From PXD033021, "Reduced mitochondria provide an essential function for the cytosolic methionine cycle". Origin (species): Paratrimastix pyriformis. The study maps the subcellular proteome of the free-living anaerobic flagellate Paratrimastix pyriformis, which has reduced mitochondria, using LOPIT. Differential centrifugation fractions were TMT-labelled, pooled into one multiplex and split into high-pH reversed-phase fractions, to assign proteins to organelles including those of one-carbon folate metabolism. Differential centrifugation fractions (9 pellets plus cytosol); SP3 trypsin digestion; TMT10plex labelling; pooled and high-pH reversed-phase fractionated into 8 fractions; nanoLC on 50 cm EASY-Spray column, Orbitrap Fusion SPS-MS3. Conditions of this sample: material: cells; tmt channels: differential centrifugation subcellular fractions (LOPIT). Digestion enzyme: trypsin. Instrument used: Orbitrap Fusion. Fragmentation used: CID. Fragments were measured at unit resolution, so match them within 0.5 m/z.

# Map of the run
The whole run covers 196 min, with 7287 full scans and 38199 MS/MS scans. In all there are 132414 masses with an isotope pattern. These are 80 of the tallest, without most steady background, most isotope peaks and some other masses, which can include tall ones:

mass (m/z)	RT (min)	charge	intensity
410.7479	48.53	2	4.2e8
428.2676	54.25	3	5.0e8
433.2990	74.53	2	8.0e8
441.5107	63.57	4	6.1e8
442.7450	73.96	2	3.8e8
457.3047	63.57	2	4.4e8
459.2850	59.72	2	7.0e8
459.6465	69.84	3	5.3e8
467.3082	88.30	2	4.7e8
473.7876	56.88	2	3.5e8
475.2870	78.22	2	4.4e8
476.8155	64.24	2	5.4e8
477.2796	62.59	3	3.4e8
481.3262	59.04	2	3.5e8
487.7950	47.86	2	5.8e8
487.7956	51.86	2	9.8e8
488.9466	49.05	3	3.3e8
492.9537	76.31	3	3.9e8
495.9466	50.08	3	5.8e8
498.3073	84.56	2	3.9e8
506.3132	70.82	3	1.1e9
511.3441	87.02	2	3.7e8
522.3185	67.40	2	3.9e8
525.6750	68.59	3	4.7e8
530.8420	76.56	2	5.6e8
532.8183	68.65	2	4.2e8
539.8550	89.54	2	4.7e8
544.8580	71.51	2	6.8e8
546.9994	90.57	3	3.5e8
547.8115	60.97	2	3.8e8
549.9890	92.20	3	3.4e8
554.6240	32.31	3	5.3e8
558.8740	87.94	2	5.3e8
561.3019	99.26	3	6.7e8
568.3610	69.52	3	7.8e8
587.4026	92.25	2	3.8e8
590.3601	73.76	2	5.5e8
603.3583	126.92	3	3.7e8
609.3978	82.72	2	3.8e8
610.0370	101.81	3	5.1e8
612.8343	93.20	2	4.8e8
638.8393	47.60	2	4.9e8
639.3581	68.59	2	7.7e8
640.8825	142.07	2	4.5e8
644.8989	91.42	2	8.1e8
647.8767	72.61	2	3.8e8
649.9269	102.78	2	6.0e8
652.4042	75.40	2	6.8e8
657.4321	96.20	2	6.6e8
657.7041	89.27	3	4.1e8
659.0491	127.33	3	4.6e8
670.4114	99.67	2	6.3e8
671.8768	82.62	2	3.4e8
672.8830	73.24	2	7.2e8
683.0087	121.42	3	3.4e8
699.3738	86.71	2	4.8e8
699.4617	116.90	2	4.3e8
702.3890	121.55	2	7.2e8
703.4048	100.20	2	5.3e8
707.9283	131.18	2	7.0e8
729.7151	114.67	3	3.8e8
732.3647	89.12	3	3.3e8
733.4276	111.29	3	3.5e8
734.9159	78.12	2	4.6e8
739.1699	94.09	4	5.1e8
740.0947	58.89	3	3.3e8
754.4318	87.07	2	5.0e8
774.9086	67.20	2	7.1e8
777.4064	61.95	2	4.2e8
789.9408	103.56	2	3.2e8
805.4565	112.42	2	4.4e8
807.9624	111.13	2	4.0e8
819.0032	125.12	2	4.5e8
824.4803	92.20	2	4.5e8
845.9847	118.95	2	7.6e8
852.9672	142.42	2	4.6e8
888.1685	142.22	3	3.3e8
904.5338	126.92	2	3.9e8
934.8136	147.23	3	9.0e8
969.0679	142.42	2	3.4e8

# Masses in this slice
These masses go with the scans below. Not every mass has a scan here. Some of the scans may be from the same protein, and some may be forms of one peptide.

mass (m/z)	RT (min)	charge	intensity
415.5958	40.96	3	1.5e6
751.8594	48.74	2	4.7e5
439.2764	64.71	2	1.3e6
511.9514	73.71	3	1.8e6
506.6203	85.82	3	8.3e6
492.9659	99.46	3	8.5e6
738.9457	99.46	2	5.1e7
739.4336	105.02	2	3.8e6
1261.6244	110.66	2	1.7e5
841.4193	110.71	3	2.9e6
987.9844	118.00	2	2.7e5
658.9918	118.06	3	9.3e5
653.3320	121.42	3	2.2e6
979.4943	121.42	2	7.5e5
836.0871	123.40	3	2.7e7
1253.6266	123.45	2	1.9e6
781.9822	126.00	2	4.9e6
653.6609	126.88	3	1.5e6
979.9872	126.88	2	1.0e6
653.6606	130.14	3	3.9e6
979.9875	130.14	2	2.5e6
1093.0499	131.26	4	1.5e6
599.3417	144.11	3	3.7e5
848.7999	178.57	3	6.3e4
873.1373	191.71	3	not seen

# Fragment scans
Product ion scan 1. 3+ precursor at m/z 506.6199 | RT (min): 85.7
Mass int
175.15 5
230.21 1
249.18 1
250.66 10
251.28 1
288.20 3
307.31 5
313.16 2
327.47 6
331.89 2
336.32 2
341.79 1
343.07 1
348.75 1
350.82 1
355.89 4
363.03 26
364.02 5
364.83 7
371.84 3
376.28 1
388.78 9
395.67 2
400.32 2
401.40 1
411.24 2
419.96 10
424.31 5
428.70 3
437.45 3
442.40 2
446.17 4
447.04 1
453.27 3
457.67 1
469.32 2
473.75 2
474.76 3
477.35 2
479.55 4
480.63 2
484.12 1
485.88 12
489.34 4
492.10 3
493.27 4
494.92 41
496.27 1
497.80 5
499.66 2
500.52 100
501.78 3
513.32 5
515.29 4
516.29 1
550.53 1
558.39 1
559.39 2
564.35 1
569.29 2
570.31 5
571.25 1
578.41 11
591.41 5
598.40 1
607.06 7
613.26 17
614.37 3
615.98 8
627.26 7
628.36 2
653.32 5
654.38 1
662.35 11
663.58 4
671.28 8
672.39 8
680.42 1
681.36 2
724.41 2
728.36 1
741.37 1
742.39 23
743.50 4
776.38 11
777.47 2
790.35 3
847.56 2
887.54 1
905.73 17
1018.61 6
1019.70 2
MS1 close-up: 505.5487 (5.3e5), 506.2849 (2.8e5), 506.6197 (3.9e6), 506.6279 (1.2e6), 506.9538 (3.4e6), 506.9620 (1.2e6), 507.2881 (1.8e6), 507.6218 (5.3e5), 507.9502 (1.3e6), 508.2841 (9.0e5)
Ion assignments: {"parent-H2O+++": 500.52, "y(3) or b(6)-H2O++": 363.03, "b(6)": 742.39, "y(5)": 613.26, "y(6)": 776.38, "b(9)++": 578.41, "y(4)++": 250.66, "y(6)++": 388.78, "b(5)": 671.28, "b(10)++": 607.06, "b(8)": 1018.61, "b(5)-H2O": 653.32, "y(7)++": 424.31, "b(3)": 513.32, "y(1)": 175.15, "b(4)": 570.31, "b(6) isotope": 743.50, "y(2)-H2O": 288.20, "y(5) isotope": 614.37, "b(7)++": 453.27, "y(8)++": 474.76, "b(6)++": 371.84, "y(6) isotope": 777.47, "b(8) isotope": 1019.70, "b(4) isotope": 571.25, "b(5)-H2O isotope": 654.38}
Likeliest peptide: [TMT6plex]-LGLGTAYIHGMR
Probability: 99%
Not ruled out: none close
From: Dolichol-phosphate mannosyltransferase subunit 1 (PAPYR_4204, A0ABQ8UKS7)

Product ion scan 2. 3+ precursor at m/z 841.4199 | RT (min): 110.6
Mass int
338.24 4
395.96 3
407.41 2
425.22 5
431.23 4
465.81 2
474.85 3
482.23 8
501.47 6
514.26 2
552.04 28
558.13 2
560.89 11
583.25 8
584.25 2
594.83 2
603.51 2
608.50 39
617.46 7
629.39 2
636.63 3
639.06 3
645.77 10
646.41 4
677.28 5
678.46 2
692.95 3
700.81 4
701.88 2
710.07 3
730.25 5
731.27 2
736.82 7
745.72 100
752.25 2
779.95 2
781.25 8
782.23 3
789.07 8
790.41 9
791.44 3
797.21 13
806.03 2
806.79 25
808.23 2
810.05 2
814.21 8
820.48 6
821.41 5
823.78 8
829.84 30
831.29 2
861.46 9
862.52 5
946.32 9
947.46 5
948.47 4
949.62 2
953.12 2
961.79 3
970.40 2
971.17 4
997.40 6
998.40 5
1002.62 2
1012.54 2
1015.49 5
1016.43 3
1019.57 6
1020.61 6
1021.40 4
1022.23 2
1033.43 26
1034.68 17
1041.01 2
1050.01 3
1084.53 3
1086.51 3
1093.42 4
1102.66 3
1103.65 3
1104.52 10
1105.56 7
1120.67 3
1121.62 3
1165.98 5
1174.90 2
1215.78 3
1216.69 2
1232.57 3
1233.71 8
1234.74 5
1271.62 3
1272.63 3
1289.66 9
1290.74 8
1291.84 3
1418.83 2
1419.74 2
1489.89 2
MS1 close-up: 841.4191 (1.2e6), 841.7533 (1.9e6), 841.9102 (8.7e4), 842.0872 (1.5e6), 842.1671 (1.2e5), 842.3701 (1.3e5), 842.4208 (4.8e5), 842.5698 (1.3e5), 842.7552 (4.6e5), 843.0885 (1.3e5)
Ion assignments: {"b(13)++": 745.72, "y(11)-NH3++ or b(10)-H2O++": 608.50, "y(9)": 1033.43, "b(9)++": 560.89, "y(10)": 1104.52, "b(11)++ or y(12)++": 645.77, "y(8)": 946.32, "b(6)": 861.46, "y(12)": 1289.66, "b(5)": 790.41, "y(4)": 482.23, "b(14)++": 789.07, "b(10)": 1233.71, "y(5)": 583.25, "y(10) isotope": 1105.56, "b(8)": 1019.57, "y(6)": 730.25, "y(8) isotope": 947.46, "b(10) isotope": 1234.74, "b(6) isotope": 862.52, "y(3)": 425.22, "y(9)-H2O": 1015.49, "y(2)": 338.24, "b(9)": 1120.67, "b(5) isotope": 791.44, "b(10)-H2O": 1215.78, "b(9)-H2O": 1102.66, "b(9) isotope": 1121.62, "y(11)": 1232.57, "y(10)-H2O": 1086.51, "y(5) isotope": 584.25, "y(6) isotope": 731.27, "b(12) isotope": 1419.74, "b(13)": 1489.89, "b(12)": 1418.83}
Likeliest peptide: [TMT6plex]-VANYIASATLGQASTDM[Oxidation]TGSYR
Probability: 99%
Not ruled out: none close
From: Dolichol-phosphate mannosyltransferase subunit 1 (PAPYR_4204, A0ABQ8UKS7)

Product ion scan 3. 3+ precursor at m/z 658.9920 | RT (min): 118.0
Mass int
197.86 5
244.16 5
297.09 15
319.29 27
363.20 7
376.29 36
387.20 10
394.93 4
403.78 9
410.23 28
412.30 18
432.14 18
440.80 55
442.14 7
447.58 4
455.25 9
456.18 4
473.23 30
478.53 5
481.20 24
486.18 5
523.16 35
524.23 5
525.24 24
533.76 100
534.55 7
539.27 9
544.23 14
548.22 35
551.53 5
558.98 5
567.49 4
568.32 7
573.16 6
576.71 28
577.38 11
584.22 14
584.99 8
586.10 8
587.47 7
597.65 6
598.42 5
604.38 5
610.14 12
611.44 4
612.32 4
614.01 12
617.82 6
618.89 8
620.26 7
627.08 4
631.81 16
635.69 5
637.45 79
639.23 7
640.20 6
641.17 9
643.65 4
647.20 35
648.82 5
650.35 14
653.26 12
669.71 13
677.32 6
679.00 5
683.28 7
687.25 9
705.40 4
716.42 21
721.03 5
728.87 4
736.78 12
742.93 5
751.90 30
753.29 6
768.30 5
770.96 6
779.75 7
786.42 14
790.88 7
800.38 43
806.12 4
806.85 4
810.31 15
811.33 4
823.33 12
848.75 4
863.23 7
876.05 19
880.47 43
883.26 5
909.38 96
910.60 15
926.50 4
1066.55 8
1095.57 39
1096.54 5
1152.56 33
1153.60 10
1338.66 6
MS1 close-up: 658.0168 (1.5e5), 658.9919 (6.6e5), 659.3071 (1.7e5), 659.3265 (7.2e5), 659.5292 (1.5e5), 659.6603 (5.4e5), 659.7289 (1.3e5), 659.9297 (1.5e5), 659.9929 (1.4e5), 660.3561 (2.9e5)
Ion assignments: {"y(6)++": 533.76, "b(7)": 909.38, "y(3)": 637.45, "y(5)++": 440.80, "b(12)++": 800.38, "y(5)": 880.47, "b(8)": 1095.57, "y(1)": 376.29, "y(2)": 523.16, "b(8)++": 548.22, "b(9)": 1152.56, "b(9)++": 576.71, "y(3)++": 319.29, "y(4)++": 412.30, "b(6)": 810.31, "b(10)++": 669.71, "parent-H2O+++": 653.26, "y(4)": 823.33, "b(9) isotope": 1153.60, "b(7)++": 455.25, "b(8)-H2O++": 539.27, "y(6)": 1066.55, "b(3)": 639.23, "b(5)": 753.29, "b(10)": 1338.66, "b(8) isotope": 1096.54, "b(6) isotope": 811.33}
Likeliest peptide: [TMT6plex]-YMN[Deamidated]GGGVWGWNM[Oxidation]K[TMT6plex]
Probability: 95%
Not ruled out: none close
From: Dolichol-phosphate mannosyltransferase subunit 1 (PAPYR_4204, A0ABQ8UKS7)

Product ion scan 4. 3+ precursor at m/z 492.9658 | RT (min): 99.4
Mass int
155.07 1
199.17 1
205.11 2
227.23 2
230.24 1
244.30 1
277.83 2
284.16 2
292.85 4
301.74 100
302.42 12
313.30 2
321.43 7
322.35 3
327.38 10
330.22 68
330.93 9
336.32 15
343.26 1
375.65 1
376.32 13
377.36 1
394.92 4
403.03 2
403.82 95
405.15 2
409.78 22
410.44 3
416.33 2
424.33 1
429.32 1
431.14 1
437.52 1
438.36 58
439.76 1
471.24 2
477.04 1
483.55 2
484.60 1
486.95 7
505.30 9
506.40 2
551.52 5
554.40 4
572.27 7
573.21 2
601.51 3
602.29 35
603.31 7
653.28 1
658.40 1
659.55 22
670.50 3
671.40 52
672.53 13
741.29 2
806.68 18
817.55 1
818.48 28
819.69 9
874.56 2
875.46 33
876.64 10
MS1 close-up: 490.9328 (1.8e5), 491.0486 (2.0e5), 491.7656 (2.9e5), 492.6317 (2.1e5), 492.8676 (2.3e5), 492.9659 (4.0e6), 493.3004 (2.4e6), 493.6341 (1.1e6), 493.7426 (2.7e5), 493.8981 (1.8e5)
Ion assignments: {"y(3)++": 301.74, "y(5)++": 403.82, "y(4)++": 330.22, "b(6)++": 438.36, "b(4)": 671.40, "y(3)": 602.29, "b(6)": 875.46, "b(5)": 818.48, "b(5)++": 409.78, "y(4)": 659.55, "y(5)": 806.68, "b(4)++": 336.32, "y(1)": 376.32, "b(4) isotope": 672.53, "b(6) isotope": 876.64, "b(4)-H2O++": 327.38, "y(2)": 505.30, "y(3) isotope": 603.31, "b(3)": 572.27, "b(8)++": 551.52, "y(5)-H2O++": 394.92, "b(3)-H2O": 554.40, "b(3) isotope": 573.21, "y(2) isotope": 506.40, "y(1) isotope": 377.36}
Likeliest peptide: [TMT6plex]-LQTVFGPEK[TMT6plex]
Probability: 99%
Not ruled out: none close
From: Dolichol-phosphate mannosyltransferase subunit 1 (PAPYR_4204, A0ABQ8UKS7)

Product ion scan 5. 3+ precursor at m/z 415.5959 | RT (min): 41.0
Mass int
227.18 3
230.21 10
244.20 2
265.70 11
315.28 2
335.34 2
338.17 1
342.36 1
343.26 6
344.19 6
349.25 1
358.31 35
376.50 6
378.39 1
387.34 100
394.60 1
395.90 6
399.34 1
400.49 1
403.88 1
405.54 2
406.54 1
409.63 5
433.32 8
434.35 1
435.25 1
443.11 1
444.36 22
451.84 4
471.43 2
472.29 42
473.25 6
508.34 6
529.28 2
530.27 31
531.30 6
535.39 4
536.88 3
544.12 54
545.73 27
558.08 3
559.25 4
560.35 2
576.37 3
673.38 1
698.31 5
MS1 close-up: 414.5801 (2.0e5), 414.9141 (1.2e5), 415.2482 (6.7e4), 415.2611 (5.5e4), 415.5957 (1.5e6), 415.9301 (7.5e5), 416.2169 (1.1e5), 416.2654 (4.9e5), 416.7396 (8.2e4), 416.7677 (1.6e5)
Ion assignments: {"y(5)++": 387.34, "b(2)": 472.29, "b(4)++ or y(1)-H2O": 358.31, "y(3)": 530.27, "a(2)": 444.36, "y(3)++": 265.70, "y(2)": 433.32, "b(1)": 343.26, "b(2) isotope": 473.25, "b(3)": 559.25, "y(6)++": 451.84, "b(3) isotope": 560.35, "y(2) isotope": 434.35}
Likeliest peptide: [TMT6plex]-IESRPGK[TMT6plex]
Probability: 99%
Not ruled out: none close
From: Dolichol-phosphate mannosyltransferase subunit 1 (PAPYR_4204, A0ABQ8UKS7)

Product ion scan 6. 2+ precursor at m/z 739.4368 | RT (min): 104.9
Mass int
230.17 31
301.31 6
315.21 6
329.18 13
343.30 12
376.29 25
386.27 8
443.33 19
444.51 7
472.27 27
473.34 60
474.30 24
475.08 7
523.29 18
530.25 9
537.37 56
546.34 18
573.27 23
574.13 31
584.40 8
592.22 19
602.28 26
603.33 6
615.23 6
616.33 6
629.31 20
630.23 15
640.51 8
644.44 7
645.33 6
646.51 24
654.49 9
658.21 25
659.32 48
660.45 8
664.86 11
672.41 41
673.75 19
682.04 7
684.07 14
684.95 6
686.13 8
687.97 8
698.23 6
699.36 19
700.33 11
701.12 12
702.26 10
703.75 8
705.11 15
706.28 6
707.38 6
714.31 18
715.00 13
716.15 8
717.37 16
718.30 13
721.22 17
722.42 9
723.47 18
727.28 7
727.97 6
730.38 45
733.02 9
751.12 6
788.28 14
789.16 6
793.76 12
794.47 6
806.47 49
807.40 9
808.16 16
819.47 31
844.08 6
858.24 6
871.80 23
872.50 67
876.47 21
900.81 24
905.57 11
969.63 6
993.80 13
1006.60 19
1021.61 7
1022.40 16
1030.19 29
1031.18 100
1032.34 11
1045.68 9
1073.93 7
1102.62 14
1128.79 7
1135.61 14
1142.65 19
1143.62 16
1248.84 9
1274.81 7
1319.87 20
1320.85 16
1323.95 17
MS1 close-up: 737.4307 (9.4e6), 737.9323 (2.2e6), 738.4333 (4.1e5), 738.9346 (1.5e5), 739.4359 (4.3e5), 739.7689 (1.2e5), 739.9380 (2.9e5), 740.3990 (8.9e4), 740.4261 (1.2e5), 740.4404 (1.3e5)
Compared with scan 4, the neutral mass is about 0.98 Da heavier. The peaks in common include scan 4's y(1), y(3), y(4) and y(5).
Ion assignments: {"y(5)": 806.47, "y(4)": 659.32, "parent-H2O++": 730.38, "b(4)": 672.41, "b(5)": 819.47, "b(2)": 472.27, "y(3)": 602.28, "y(1)": 376.29, "b(3)": 573.27, "b(6)": 876.47, "y(7)": 1006.60, "y(8)": 1135.61, "b(8)": 1102.62, "b(1)": 343.30, "y(6)": 905.57, "y(5) isotope": 807.40, "y(4) isotope": 660.45, "y(3)-H2O": 584.40, "a(4)": 644.44, "a(1)": 315.21, "y(3) isotope": 603.33}
Likeliest peptide: [TMT6plex]-LQ[Deamidated]TVFGPEK[TMT6plex]
Probability: 99%
Not ruled out: none close
From: Dolichol-phosphate mannosyltransferase subunit 1 (PAPYR_4204, A0ABQ8UKS7)

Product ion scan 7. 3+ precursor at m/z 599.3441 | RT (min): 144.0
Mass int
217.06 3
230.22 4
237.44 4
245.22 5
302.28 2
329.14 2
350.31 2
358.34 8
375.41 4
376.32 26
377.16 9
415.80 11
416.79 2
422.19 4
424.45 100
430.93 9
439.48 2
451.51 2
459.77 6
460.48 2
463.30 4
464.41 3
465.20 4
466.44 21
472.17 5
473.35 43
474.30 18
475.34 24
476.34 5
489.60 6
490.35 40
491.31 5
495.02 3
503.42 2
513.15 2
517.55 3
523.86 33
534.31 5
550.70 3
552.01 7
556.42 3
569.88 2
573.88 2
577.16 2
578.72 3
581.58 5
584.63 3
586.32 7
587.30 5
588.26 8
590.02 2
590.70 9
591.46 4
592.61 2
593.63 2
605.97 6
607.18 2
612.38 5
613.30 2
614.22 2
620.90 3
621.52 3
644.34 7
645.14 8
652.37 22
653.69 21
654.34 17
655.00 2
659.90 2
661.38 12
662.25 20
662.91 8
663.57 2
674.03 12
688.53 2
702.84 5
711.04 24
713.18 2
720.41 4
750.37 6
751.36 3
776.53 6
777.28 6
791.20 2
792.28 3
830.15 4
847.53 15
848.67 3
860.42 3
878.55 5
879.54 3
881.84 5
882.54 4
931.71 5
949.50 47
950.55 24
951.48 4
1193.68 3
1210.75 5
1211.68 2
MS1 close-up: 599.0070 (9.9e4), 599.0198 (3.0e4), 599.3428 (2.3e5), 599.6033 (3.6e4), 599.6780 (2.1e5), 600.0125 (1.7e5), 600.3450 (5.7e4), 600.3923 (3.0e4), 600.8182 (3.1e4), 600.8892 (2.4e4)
Ion assignments: {"y(5)++": 424.45, "b(6)": 949.50, "y(2)-NH3": 473.35, "y(2)": 490.35, "b(7)++": 523.86, "y(1)": 376.32, "b(10)++": 711.04, "b(6)++": 475.34, "b(6) isotope": 950.55, "b(9)++": 653.69, "b(6)-H2O++": 466.44, "y(2)-NH3 isotope": 474.30, "y(5)": 847.53, "b(5)-H2O++": 430.93, "y(1) isotope": 377.16, "b(9)-H2O++": 645.14, "b(3)": 644.34, "y(4)": 750.37, "y(2) isotope": 491.31, "b(5)": 878.55, "y(4) isotope": 751.36, "y(5) isotope": 848.67, "b(8)": 1193.68, "b(5) isotope": 879.54, "y(7)++": 503.42}
Likeliest peptide: [TMT6plex]-VWEFSAPFLNK[TMT6plex]
Probability: 99%
Not ruled out: none close
From: DNA topoisomerase (PAPYR_3320, A0ABQ8UNE0)

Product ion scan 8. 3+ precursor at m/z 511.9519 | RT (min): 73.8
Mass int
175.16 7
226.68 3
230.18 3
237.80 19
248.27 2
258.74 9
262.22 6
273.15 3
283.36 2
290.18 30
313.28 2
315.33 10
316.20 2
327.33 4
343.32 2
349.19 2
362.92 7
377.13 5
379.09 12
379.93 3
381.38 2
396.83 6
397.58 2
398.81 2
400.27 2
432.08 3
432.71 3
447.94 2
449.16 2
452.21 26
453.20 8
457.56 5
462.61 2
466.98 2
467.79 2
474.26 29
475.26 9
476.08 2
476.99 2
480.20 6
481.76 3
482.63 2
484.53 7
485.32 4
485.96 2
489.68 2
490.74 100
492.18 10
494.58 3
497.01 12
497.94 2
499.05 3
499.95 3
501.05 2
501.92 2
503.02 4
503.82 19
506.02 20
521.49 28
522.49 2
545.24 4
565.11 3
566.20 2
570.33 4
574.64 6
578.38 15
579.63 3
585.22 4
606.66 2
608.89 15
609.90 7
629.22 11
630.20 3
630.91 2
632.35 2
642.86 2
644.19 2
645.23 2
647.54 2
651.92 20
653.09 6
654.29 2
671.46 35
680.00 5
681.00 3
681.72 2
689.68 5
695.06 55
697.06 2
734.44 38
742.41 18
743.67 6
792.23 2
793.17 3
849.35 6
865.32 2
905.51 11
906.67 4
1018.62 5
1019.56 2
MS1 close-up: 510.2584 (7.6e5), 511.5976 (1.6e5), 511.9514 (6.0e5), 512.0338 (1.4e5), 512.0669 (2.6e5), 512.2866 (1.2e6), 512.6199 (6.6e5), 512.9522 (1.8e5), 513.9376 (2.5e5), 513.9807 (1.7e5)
Against scan 1, this peptide measures about 16.00 Da heavier. The peaks in common include that scan's b(4), b(5), b(6), b(8), b(9)++ and y(1). Shifted by that mass, divided by the ion's charge: scan 1's y(4)++ to 258.74, y(5) to 629.22, y(6) to 792.23, y(6)++ to 396.83.
Ion assignments: {"b(5)": 671.46, "parent-H2O+++": 506.02, "b(6)": 742.41, "b(9)++": 578.38, "y(3)": 379.09, "y(5)": 629.22, "b(7)": 905.51, "y(5)++ or a(1)": 315.33, "y(4)++": 258.74, "y(1)": 175.16, "y(6)++": 396.83, "b(8)": 1018.62, "b(7) isotope": 906.67, "b(4)": 570.33, "y(3) isotope": 379.93, "y(5) isotope": 630.20, "b(1)": 343.32, "b(8) isotope": 1019.56, "y(6)": 792.23, "b(2)": 400.27}
Likeliest peptide: [TMT6plex]-LGLGTAYIHGM[Oxidation]R
Probability: 99%
Not ruled out: none close
From: Dolichol-phosphate mannosyltransferase subunit 1 (PAPYR_4204, A0ABQ8UKS7)

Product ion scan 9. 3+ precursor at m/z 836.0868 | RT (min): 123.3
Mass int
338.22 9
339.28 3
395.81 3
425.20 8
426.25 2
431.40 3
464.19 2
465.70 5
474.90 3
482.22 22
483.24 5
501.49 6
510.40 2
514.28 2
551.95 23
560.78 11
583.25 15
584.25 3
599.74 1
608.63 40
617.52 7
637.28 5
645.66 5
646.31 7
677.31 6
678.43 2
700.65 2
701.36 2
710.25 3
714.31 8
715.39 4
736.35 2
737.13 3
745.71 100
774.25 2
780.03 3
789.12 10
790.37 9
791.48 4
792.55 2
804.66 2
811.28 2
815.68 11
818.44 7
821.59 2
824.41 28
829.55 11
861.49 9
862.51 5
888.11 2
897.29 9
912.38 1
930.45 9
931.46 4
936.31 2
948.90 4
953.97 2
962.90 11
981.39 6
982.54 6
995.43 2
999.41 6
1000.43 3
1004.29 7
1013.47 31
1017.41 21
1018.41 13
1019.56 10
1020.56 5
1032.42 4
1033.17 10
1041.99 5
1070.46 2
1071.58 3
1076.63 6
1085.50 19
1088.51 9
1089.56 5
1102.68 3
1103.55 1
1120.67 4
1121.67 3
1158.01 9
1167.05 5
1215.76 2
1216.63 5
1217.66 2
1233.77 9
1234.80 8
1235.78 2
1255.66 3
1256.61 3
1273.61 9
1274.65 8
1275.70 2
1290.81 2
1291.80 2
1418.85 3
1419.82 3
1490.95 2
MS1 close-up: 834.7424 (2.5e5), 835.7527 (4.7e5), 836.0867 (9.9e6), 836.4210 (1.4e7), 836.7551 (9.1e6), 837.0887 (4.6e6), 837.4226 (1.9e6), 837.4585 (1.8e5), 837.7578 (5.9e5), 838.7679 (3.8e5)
Against scan 2, the neutral mass is about 16.00 Da lighter. Shared peaks include that scan's b(10), b(12), b(13)++, b(14)++, y(2), y(3), y(4) and y(5). Moved by the same mass: scan 2's y(6) to 714.31, y(8) to 930.45, y(9) to 1017.41, y(10) to 1088.51, y(12) to 1273.61.
Ion assignments: {"b(13)++": 745.71, "y(11)++": 608.63, "b(18)++": 1013.47, "y(4)": 482.22, "y(9)": 1017.41, "b(20)++": 1085.50, "y(5)": 583.25, "y(9) isotope": 1018.41, "b(17)++": 962.90, "b(9)++": 560.78, "b(14)++": 789.12, "y(12)": 1273.61, "b(10)": 1233.77, "b(5)": 790.37, "y(2)": 338.22, "b(21)-H2O++ or b(21)-NH3++": 1158.01, "b(16)++": 897.29, "b(6)": 861.49, "y(8)": 930.45, "y(10)": 1088.51, "y(6)": 714.31, "b(10) isotope": 1234.80, "y(3)": 425.20, "y(12) isotope": 1274.65, "b(4)": 677.31, "y(9)-H2O": 999.41, "b(6) isotope": 862.51, "y(4) isotope": 483.24, "b(9)": 1120.67, "y(6) isotope": 715.39, "b(5) isotope": 791.48, "y(5) isotope": 584.25, "b(12)": 1418.85, "b(9)-H2O": 1102.68, "b(12) isotope": 1419.82, "b(9) isotope": 1121.67, "b(11)": 1290.81, "b(10)-H2O": 1215.76, "y(10)-H2O": 1070.46, "b(3)": 514.28, "b(11) isotope": 1291.80, "b(4) isotope": 678.43, "y(3) isotope": 426.25}
Likeliest peptide: [TMT6plex]-VANYIASATLGQASTDMTGSYR
Probability: 99%
Not ruled out: none close
From: Dolichol-phosphate mannosyltransferase subunit 1 (PAPYR_4204, A0ABQ8UKS7)

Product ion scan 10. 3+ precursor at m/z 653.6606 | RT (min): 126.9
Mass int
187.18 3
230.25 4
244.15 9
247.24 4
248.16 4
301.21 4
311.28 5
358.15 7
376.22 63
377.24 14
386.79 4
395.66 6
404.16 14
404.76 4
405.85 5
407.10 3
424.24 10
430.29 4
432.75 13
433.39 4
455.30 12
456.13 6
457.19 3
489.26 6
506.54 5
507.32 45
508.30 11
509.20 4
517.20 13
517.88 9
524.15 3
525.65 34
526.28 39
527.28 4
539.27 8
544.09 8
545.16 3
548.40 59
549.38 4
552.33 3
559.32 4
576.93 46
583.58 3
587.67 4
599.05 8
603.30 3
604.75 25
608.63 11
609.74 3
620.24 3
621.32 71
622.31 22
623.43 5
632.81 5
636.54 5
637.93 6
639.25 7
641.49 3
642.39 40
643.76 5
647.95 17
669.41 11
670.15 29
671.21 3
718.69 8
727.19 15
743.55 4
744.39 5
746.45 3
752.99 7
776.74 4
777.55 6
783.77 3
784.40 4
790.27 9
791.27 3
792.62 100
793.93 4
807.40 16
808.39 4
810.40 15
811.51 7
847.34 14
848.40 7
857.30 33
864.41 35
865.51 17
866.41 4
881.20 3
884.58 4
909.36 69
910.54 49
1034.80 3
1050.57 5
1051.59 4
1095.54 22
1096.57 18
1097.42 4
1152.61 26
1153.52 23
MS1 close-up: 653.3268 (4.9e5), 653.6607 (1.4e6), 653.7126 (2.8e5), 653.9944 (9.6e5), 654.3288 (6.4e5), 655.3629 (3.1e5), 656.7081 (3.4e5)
Relative to scan 3, this peptide measures about 15.99 Da lighter. The peaks in common include that scan's b(7), b(7)++, b(8), b(8)++, b(9), b(9)++, b(10)++ and y(1). Shifted by that mass, divided by the ion's charge: that scan's b(12)++ to 792.62, y(2) to 507.32, y(3) to 621.32, y(4) to 807.40, y(4)++ to 404.16.
Ion assignments: {"b(12)++": 792.62, "y(3)": 621.32, "b(7)": 909.36, "y(1)": 376.22, "b(8)++": 548.40, "b(7) isotope": 910.54, "b(9)++": 576.93, "y(2)": 507.32, "y(5)": 864.41, "y(6)++": 525.65, "b(10)++": 670.15, "b(9)": 1152.61, "b(9) isotope": 1153.52, "y(3) isotope": 622.31, "b(8)": 1095.54, "b(8) isotope": 1096.57, "parent-H2O+++": 647.95, "y(5) isotope": 865.51, "y(4)": 807.40, "b(6)": 810.40, "b(11)++": 727.19, "y(4)++": 404.16, "y(1) isotope": 377.24, "y(5)-NH3": 847.34, "y(5)++": 432.75, "b(7)++": 455.30, "y(2) isotope": 508.30, "y(11)++": 718.69, "y(5)-NH3 isotope": 848.40, "b(6) isotope": 811.51, "b(3)": 639.25, "y(2)-H2O": 489.26, "y(6)": 1050.57, "y(6) isotope": 1051.59, "y(4) isotope": 808.39, "b(2)": 524.15, "y(3)-H2O": 603.30}
Likeliest peptide: [TMT6plex]-YMN[Deamidated]GGGVWGWNMK[TMT6plex]
Probability: 95%
Not ruled out: none close
From: Dolichol-phosphate mannosyltransferase subunit 1 (PAPYR_4204, A0ABQ8UKS7)

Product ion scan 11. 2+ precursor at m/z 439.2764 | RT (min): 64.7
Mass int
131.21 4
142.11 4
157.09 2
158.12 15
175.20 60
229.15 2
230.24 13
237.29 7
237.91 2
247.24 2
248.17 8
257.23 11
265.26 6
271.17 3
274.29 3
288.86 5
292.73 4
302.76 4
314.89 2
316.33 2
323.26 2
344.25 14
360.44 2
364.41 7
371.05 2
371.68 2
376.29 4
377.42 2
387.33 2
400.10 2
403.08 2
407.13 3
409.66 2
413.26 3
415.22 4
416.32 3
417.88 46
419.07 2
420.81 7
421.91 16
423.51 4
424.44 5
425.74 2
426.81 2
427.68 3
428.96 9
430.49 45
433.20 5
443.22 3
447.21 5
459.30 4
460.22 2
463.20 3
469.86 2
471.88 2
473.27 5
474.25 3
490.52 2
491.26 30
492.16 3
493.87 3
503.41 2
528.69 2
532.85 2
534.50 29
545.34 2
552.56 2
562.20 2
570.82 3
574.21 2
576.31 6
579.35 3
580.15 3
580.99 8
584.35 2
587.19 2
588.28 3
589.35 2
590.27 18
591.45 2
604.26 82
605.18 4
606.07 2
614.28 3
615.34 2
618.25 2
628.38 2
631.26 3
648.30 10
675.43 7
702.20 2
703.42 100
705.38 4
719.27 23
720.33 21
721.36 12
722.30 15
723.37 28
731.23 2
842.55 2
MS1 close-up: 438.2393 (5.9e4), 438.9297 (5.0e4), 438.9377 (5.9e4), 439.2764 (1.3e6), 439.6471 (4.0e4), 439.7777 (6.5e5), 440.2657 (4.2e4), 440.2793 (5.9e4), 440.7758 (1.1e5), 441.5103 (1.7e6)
Ion assignments: nothing assigned
Likeliest peptide: unknown

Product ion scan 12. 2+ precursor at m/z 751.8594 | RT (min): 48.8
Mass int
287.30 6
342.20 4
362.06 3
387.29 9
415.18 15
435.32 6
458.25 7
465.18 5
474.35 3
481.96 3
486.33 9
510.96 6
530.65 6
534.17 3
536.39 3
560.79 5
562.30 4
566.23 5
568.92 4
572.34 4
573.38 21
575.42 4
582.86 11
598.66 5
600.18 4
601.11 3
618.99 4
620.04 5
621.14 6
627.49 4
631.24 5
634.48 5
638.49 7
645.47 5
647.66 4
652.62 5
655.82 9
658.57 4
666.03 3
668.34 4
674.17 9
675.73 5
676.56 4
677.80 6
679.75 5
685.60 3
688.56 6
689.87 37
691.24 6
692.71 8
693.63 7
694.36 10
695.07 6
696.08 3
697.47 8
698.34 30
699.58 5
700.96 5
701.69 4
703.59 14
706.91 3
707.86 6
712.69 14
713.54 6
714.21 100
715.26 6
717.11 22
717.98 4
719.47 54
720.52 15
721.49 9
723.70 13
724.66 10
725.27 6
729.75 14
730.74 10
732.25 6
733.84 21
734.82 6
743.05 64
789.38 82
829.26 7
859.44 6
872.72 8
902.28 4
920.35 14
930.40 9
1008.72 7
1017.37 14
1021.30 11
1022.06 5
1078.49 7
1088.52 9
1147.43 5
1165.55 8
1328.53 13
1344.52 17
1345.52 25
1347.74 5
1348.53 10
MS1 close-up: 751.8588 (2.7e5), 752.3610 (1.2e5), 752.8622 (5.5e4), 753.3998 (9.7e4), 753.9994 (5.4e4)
Compared with scan 9, this peptide measures about 1003.53 Da lighter. Recurring here: that scan's y(6), y(8), y(9) and y(10). Moved by the same mass: that scan's b(12) to 415.18 (b(2) here).
Ion assignments: {"y(6)": 714.21, "b(6)": 789.38, "parent-H2O++": 743.05, "b(4)": 573.38, "b(2)": 415.18, "y(9)": 1017.37, "b(7)": 920.35, "b(11)": 1328.53, "b(8)": 1021.30, "y(8)": 930.40, "b(5)": 674.17, "b(3)": 486.33, "y(10)": 1088.52, "a(2)": 387.29, "b(10)": 1165.55, "a(3)": 458.25, "b(9)": 1078.49, "y(7)": 829.26, "y(6) isotope": 715.26, "y(4)-NH3": 465.18, "y(5)-NH3": 566.23, "b(10)-H2O": 1147.43, "b(7)-H2O": 902.28}
Likeliest peptide: [TMT6plex]-GQASTDMTGSYR
Probability: 99%
Not ruled out: none close
From: Dolichol-phosphate mannosyltransferase subunit 1 (PAPYR_4204, A0ABQ8UKS7)

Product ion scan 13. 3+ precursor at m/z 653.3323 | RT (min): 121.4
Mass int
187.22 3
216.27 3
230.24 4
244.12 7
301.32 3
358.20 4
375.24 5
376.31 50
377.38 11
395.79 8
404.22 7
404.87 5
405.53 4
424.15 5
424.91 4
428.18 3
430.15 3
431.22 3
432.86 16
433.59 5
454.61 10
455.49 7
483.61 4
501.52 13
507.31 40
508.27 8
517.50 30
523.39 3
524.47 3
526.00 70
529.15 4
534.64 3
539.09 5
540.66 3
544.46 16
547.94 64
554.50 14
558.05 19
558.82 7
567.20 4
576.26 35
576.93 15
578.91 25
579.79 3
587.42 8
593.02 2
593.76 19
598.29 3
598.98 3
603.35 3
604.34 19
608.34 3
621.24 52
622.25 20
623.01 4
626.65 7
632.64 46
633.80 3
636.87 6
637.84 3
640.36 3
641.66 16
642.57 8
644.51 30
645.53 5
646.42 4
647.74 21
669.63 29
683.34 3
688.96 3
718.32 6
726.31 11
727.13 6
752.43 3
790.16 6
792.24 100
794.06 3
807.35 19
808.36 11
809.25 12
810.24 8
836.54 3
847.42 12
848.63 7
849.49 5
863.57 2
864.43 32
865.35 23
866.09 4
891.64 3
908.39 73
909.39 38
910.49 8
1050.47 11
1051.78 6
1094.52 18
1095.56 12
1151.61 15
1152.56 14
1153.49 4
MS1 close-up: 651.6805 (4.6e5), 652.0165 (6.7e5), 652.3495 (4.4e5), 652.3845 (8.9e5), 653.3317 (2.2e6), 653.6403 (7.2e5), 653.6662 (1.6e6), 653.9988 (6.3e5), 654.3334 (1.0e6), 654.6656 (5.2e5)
Relative to scan 10, this peptide measures about 0.98 Da lighter. The peaks in common include scan 10's y(1), y(2), y(3), y(4), y(5), y(5)++, y(6) and y(6)++.
Ion assignments: {"b(12)++": 792.24, "b(7)": 908.39, "y(6)++": 526.00, "b(8)++": 547.94, "y(3)": 621.24, "y(1)": 376.31, "y(9)++": 632.64, "y(2)": 507.31, "b(7) isotope": 909.39, "b(9)++": 576.26, "y(5)": 864.43, "b(10)++": 669.63, "y(5) isotope": 865.35, "y(3) isotope": 622.25, "y(4)": 807.35, "b(8)": 1094.52, "y(5)++": 432.86, "b(9)": 1151.61, "b(9) isotope": 1152.56, "y(5)-NH3": 847.42, "b(6)": 809.25, "b(8) isotope": 1095.56, "y(1) isotope": 377.38, "b(11)++": 726.31, "y(4) isotope": 808.36, "y(6)": 1050.47, "b(7)++": 454.61, "y(2) isotope": 508.27, "y(1)-H2O": 358.20, "y(3)-H2O": 603.35, "b(5)": 752.43}
Likeliest peptide: [TMT6plex]-YMNGGGVWGWNMK[TMT6plex]
Probability: 99%
Not ruled out: none close
From: Dolichol-phosphate mannosyltransferase subunit 1 (PAPYR_4204, A0ABQ8UKS7)

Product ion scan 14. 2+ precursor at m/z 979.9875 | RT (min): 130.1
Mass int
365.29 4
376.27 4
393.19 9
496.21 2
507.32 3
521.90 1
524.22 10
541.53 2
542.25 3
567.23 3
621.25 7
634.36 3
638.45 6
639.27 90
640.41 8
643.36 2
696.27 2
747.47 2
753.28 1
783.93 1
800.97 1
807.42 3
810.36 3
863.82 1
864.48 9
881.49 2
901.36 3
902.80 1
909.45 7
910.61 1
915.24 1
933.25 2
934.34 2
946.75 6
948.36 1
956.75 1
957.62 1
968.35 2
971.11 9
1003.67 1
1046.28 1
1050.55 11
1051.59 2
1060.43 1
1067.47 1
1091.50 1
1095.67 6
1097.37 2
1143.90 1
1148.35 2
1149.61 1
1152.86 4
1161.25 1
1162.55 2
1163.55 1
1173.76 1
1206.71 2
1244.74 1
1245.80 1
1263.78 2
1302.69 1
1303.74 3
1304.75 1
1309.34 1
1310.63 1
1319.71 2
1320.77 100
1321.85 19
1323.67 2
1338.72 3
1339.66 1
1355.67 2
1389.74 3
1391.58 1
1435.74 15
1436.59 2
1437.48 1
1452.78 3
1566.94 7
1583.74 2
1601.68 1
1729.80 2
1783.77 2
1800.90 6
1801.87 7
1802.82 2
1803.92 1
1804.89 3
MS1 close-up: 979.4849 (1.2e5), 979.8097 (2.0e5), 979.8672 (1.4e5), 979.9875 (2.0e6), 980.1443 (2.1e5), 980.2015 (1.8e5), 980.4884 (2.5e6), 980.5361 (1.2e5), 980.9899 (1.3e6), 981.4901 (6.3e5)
Same neutral mass as scan 10, at another charge, but 3 min later. The peaks in common include scan 10's b(6), b(7), b(8), y(1), y(2), y(4), y(5) and y(6).
Ion assignments: {"y(10)": 1320.77, "b(3)": 639.27, "y(10) isotope": 1321.85, "y(11)": 1435.74, "y(6)": 1050.55, "b(2)": 524.22, "b(1)": 393.19, "y(5)": 864.48, "parent-H2O++": 971.11, "b(3) isotope": 640.41, "b(7)": 909.45, "y(12)": 1566.94, "b(8)": 1095.67, "y(1)": 376.27, "a(1)": 365.29, "y(2)": 507.32, "y(10)-NH3": 1303.74, "y(4)": 807.42, "b(10)": 1338.72, "b(6)": 810.36, "b(11)": 1452.78, "y(9)": 1263.78, "a(2)": 496.21, "a(7)": 881.49, "y(6) isotope": 1051.59, "b(12)": 1583.74, "y(11) isotope": 1436.59, "b(7) isotope": 910.61, "y(10)-NH3 isotope": 1304.75, "b(10) isotope": 1339.66}
Likeliest peptide: [TMT6plex]-YMN[Deamidated]GGGVWGWNMK[TMT6plex]
Probability: 98%
Not ruled out: none close
From: Dolichol-phosphate mannosyltransferase subunit 1 (PAPYR_4204, A0ABQ8UKS7)

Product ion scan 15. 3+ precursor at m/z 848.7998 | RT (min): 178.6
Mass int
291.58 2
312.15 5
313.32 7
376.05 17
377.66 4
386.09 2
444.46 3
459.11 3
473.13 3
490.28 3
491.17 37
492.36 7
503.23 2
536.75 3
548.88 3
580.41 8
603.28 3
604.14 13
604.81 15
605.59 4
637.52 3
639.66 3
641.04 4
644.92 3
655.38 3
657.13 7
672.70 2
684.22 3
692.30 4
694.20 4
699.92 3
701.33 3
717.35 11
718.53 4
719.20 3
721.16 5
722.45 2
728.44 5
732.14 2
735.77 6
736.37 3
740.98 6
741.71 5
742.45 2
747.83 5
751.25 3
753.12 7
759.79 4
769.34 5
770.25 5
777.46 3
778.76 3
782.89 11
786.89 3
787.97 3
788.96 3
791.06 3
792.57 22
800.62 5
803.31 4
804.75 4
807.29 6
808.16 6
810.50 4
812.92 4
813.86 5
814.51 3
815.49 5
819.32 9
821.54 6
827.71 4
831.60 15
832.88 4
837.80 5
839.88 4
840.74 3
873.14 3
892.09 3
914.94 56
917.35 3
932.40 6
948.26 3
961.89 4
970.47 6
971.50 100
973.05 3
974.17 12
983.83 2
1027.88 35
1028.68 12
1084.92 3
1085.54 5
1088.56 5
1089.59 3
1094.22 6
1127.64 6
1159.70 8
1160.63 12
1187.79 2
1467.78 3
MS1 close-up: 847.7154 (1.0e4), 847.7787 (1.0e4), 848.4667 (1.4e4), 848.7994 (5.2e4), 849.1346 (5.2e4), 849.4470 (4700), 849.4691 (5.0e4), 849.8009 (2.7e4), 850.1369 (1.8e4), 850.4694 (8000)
Ion assignments: {"b(15)++": 971.50, "b(14)++": 914.94, "y(2)": 491.17, "b(16)++": 1027.88, "b(12)++": 792.57, "y(1)": 376.05, "y(3)": 604.14, "b(6)": 974.17, "y(4)": 717.35, "y(2) isotope": 492.36, "y(4) isotope": 718.53, "y(9)++": 644.92, "b(4)": 701.33}
Likeliest peptide: [TMT6plex]-EDQVLC[Carbamidomethyl]NAPVDLLMLLDK[TMT6plex]
Probability: 99%
Not ruled out: none close
From: VWFA domain-containing protein (PAPYR_2428, A0ABQ8UX80)

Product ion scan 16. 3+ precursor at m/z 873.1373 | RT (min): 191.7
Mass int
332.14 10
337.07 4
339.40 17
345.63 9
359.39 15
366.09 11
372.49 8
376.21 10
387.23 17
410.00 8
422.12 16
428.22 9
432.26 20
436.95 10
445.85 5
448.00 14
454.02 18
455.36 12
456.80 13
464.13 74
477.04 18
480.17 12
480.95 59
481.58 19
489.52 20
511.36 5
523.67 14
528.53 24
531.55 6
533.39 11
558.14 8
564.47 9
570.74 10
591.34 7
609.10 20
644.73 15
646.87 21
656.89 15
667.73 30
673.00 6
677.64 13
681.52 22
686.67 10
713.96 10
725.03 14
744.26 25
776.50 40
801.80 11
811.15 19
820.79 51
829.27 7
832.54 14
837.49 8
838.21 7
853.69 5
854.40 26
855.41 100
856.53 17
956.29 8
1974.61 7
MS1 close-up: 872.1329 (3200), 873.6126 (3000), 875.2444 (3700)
Ion assignments: nothing assigned
Likeliest peptide: none found

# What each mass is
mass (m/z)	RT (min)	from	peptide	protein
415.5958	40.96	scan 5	[TMT6plex]-IESRPGK[TMT6plex]	Dolichol-phosphate mannosyltransferase subunit 1 (A0ABQ8UKS7)
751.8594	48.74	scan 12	[TMT6plex]-GQASTDMTGSYR	Dolichol-phosphate mannosyltransferase subunit 1 (A0ABQ8UKS7)
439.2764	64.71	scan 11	unlabelled	-
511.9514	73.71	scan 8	[TMT6plex]-LGLGTAYIHGM[Oxidation]R	Dolichol-phosphate mannosyltransferase subunit 1 (A0ABQ8UKS7)
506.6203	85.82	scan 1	[TMT6plex]-LGLGTAYIHGMR	Dolichol-phosphate mannosyltransferase subunit 1 (A0ABQ8UKS7)
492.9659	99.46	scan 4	[TMT6plex]-LQTVFGPEK[TMT6plex]	Dolichol-phosphate mannosyltransferase subunit 1 (A0ABQ8UKS7)
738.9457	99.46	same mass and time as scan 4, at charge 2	[TMT6plex]-LQTVFGPEK[TMT6plex]	Dolichol-phosphate mannosyltransferase subunit 1 (A0ABQ8UKS7)
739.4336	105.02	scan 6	[TMT6plex]-LQ[Deamidated]TVFGPEK[TMT6plex]	Dolichol-phosphate mannosyltransferase subunit 1 (A0ABQ8UKS7)
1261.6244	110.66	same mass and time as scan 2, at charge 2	[TMT6plex]-VANYIASATLGQASTDM[Oxidation]TGSYR	Dolichol-phosphate mannosyltransferase subunit 1 (A0ABQ8UKS7)
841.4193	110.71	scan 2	[TMT6plex]-VANYIASATLGQASTDM[Oxidation]TGSYR	Dolichol-phosphate mannosyltransferase subunit 1 (A0ABQ8UKS7)
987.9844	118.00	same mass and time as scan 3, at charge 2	[TMT6plex]-YMN[Deamidated]GGGVWGWNM[Oxidation]K[TMT6plex]	Dolichol-phosphate mannosyltransferase subunit 1 (A0ABQ8UKS7)
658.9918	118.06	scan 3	[TMT6plex]-YMN[Deamidated]GGGVWGWNM[Oxidation]K[TMT6plex]	Dolichol-phosphate mannosyltransferase subunit 1 (A0ABQ8UKS7)
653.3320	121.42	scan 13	[TMT6plex]-YMNGGGVWGWNMK[TMT6plex]	Dolichol-phosphate mannosyltransferase subunit 1 (A0ABQ8UKS7)
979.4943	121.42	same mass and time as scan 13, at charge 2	[TMT6plex]-YMNGGGVWGWNMK[TMT6plex]	Dolichol-phosphate mannosyltransferase subunit 1 (A0ABQ8UKS7)
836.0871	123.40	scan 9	[TMT6plex]-VANYIASATLGQASTDMTGSYR	Dolichol-phosphate mannosyltransferase subunit 1 (A0ABQ8UKS7)
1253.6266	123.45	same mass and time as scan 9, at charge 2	[TMT6plex]-VANYIASATLGQASTDMTGSYR	Dolichol-phosphate mannosyltransferase subunit 1 (A0ABQ8UKS7)
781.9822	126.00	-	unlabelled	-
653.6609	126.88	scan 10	[TMT6plex]-YMN[Deamidated]GGGVWGWNMK[TMT6plex]	Dolichol-phosphate mannosyltransferase subunit 1 (A0ABQ8UKS7)
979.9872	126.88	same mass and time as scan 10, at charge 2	[TMT6plex]-YMN[Deamidated]GGGVWGWNMK[TMT6plex]	Dolichol-phosphate mannosyltransferase subunit 1 (A0ABQ8UKS7)
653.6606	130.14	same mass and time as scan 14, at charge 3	[TMT6plex]-YMN[Deamidated]GGGVWGWNMK[TMT6plex]	Dolichol-phosphate mannosyltransferase subunit 1 (A0ABQ8UKS7)
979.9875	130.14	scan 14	[TMT6plex]-YMN[Deamidated]GGGVWGWNMK[TMT6plex]	Dolichol-phosphate mannosyltransferase subunit 1 (A0ABQ8UKS7)
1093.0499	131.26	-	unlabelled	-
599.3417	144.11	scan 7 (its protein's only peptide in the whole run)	[TMT6plex]-VWEFSAPFLNK[TMT6plex]	DNA topoisomerase (A0ABQ8UNE0) (rests on one peptide)
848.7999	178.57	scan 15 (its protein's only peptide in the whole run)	[TMT6plex]-EDQVLC[Carbamidomethyl]NAPVDLLMLLDK[TMT6plex]	VWFA domain-containing protein (A0ABQ8UX80) (rests on one peptide)
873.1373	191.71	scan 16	unlabelled	-

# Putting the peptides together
- Scans 1, 2, 3, 4, 5, 6, 8, 9, 10, 12, 13 and 14: 6 peptides of Dolichol-phosphate mannosyltransferase subunit 1 (PAPYR_4204, A0ABQ8UKS7). These scans cover residues 55-63, 66-84, 125-137 and 144-165 of its 251 residues.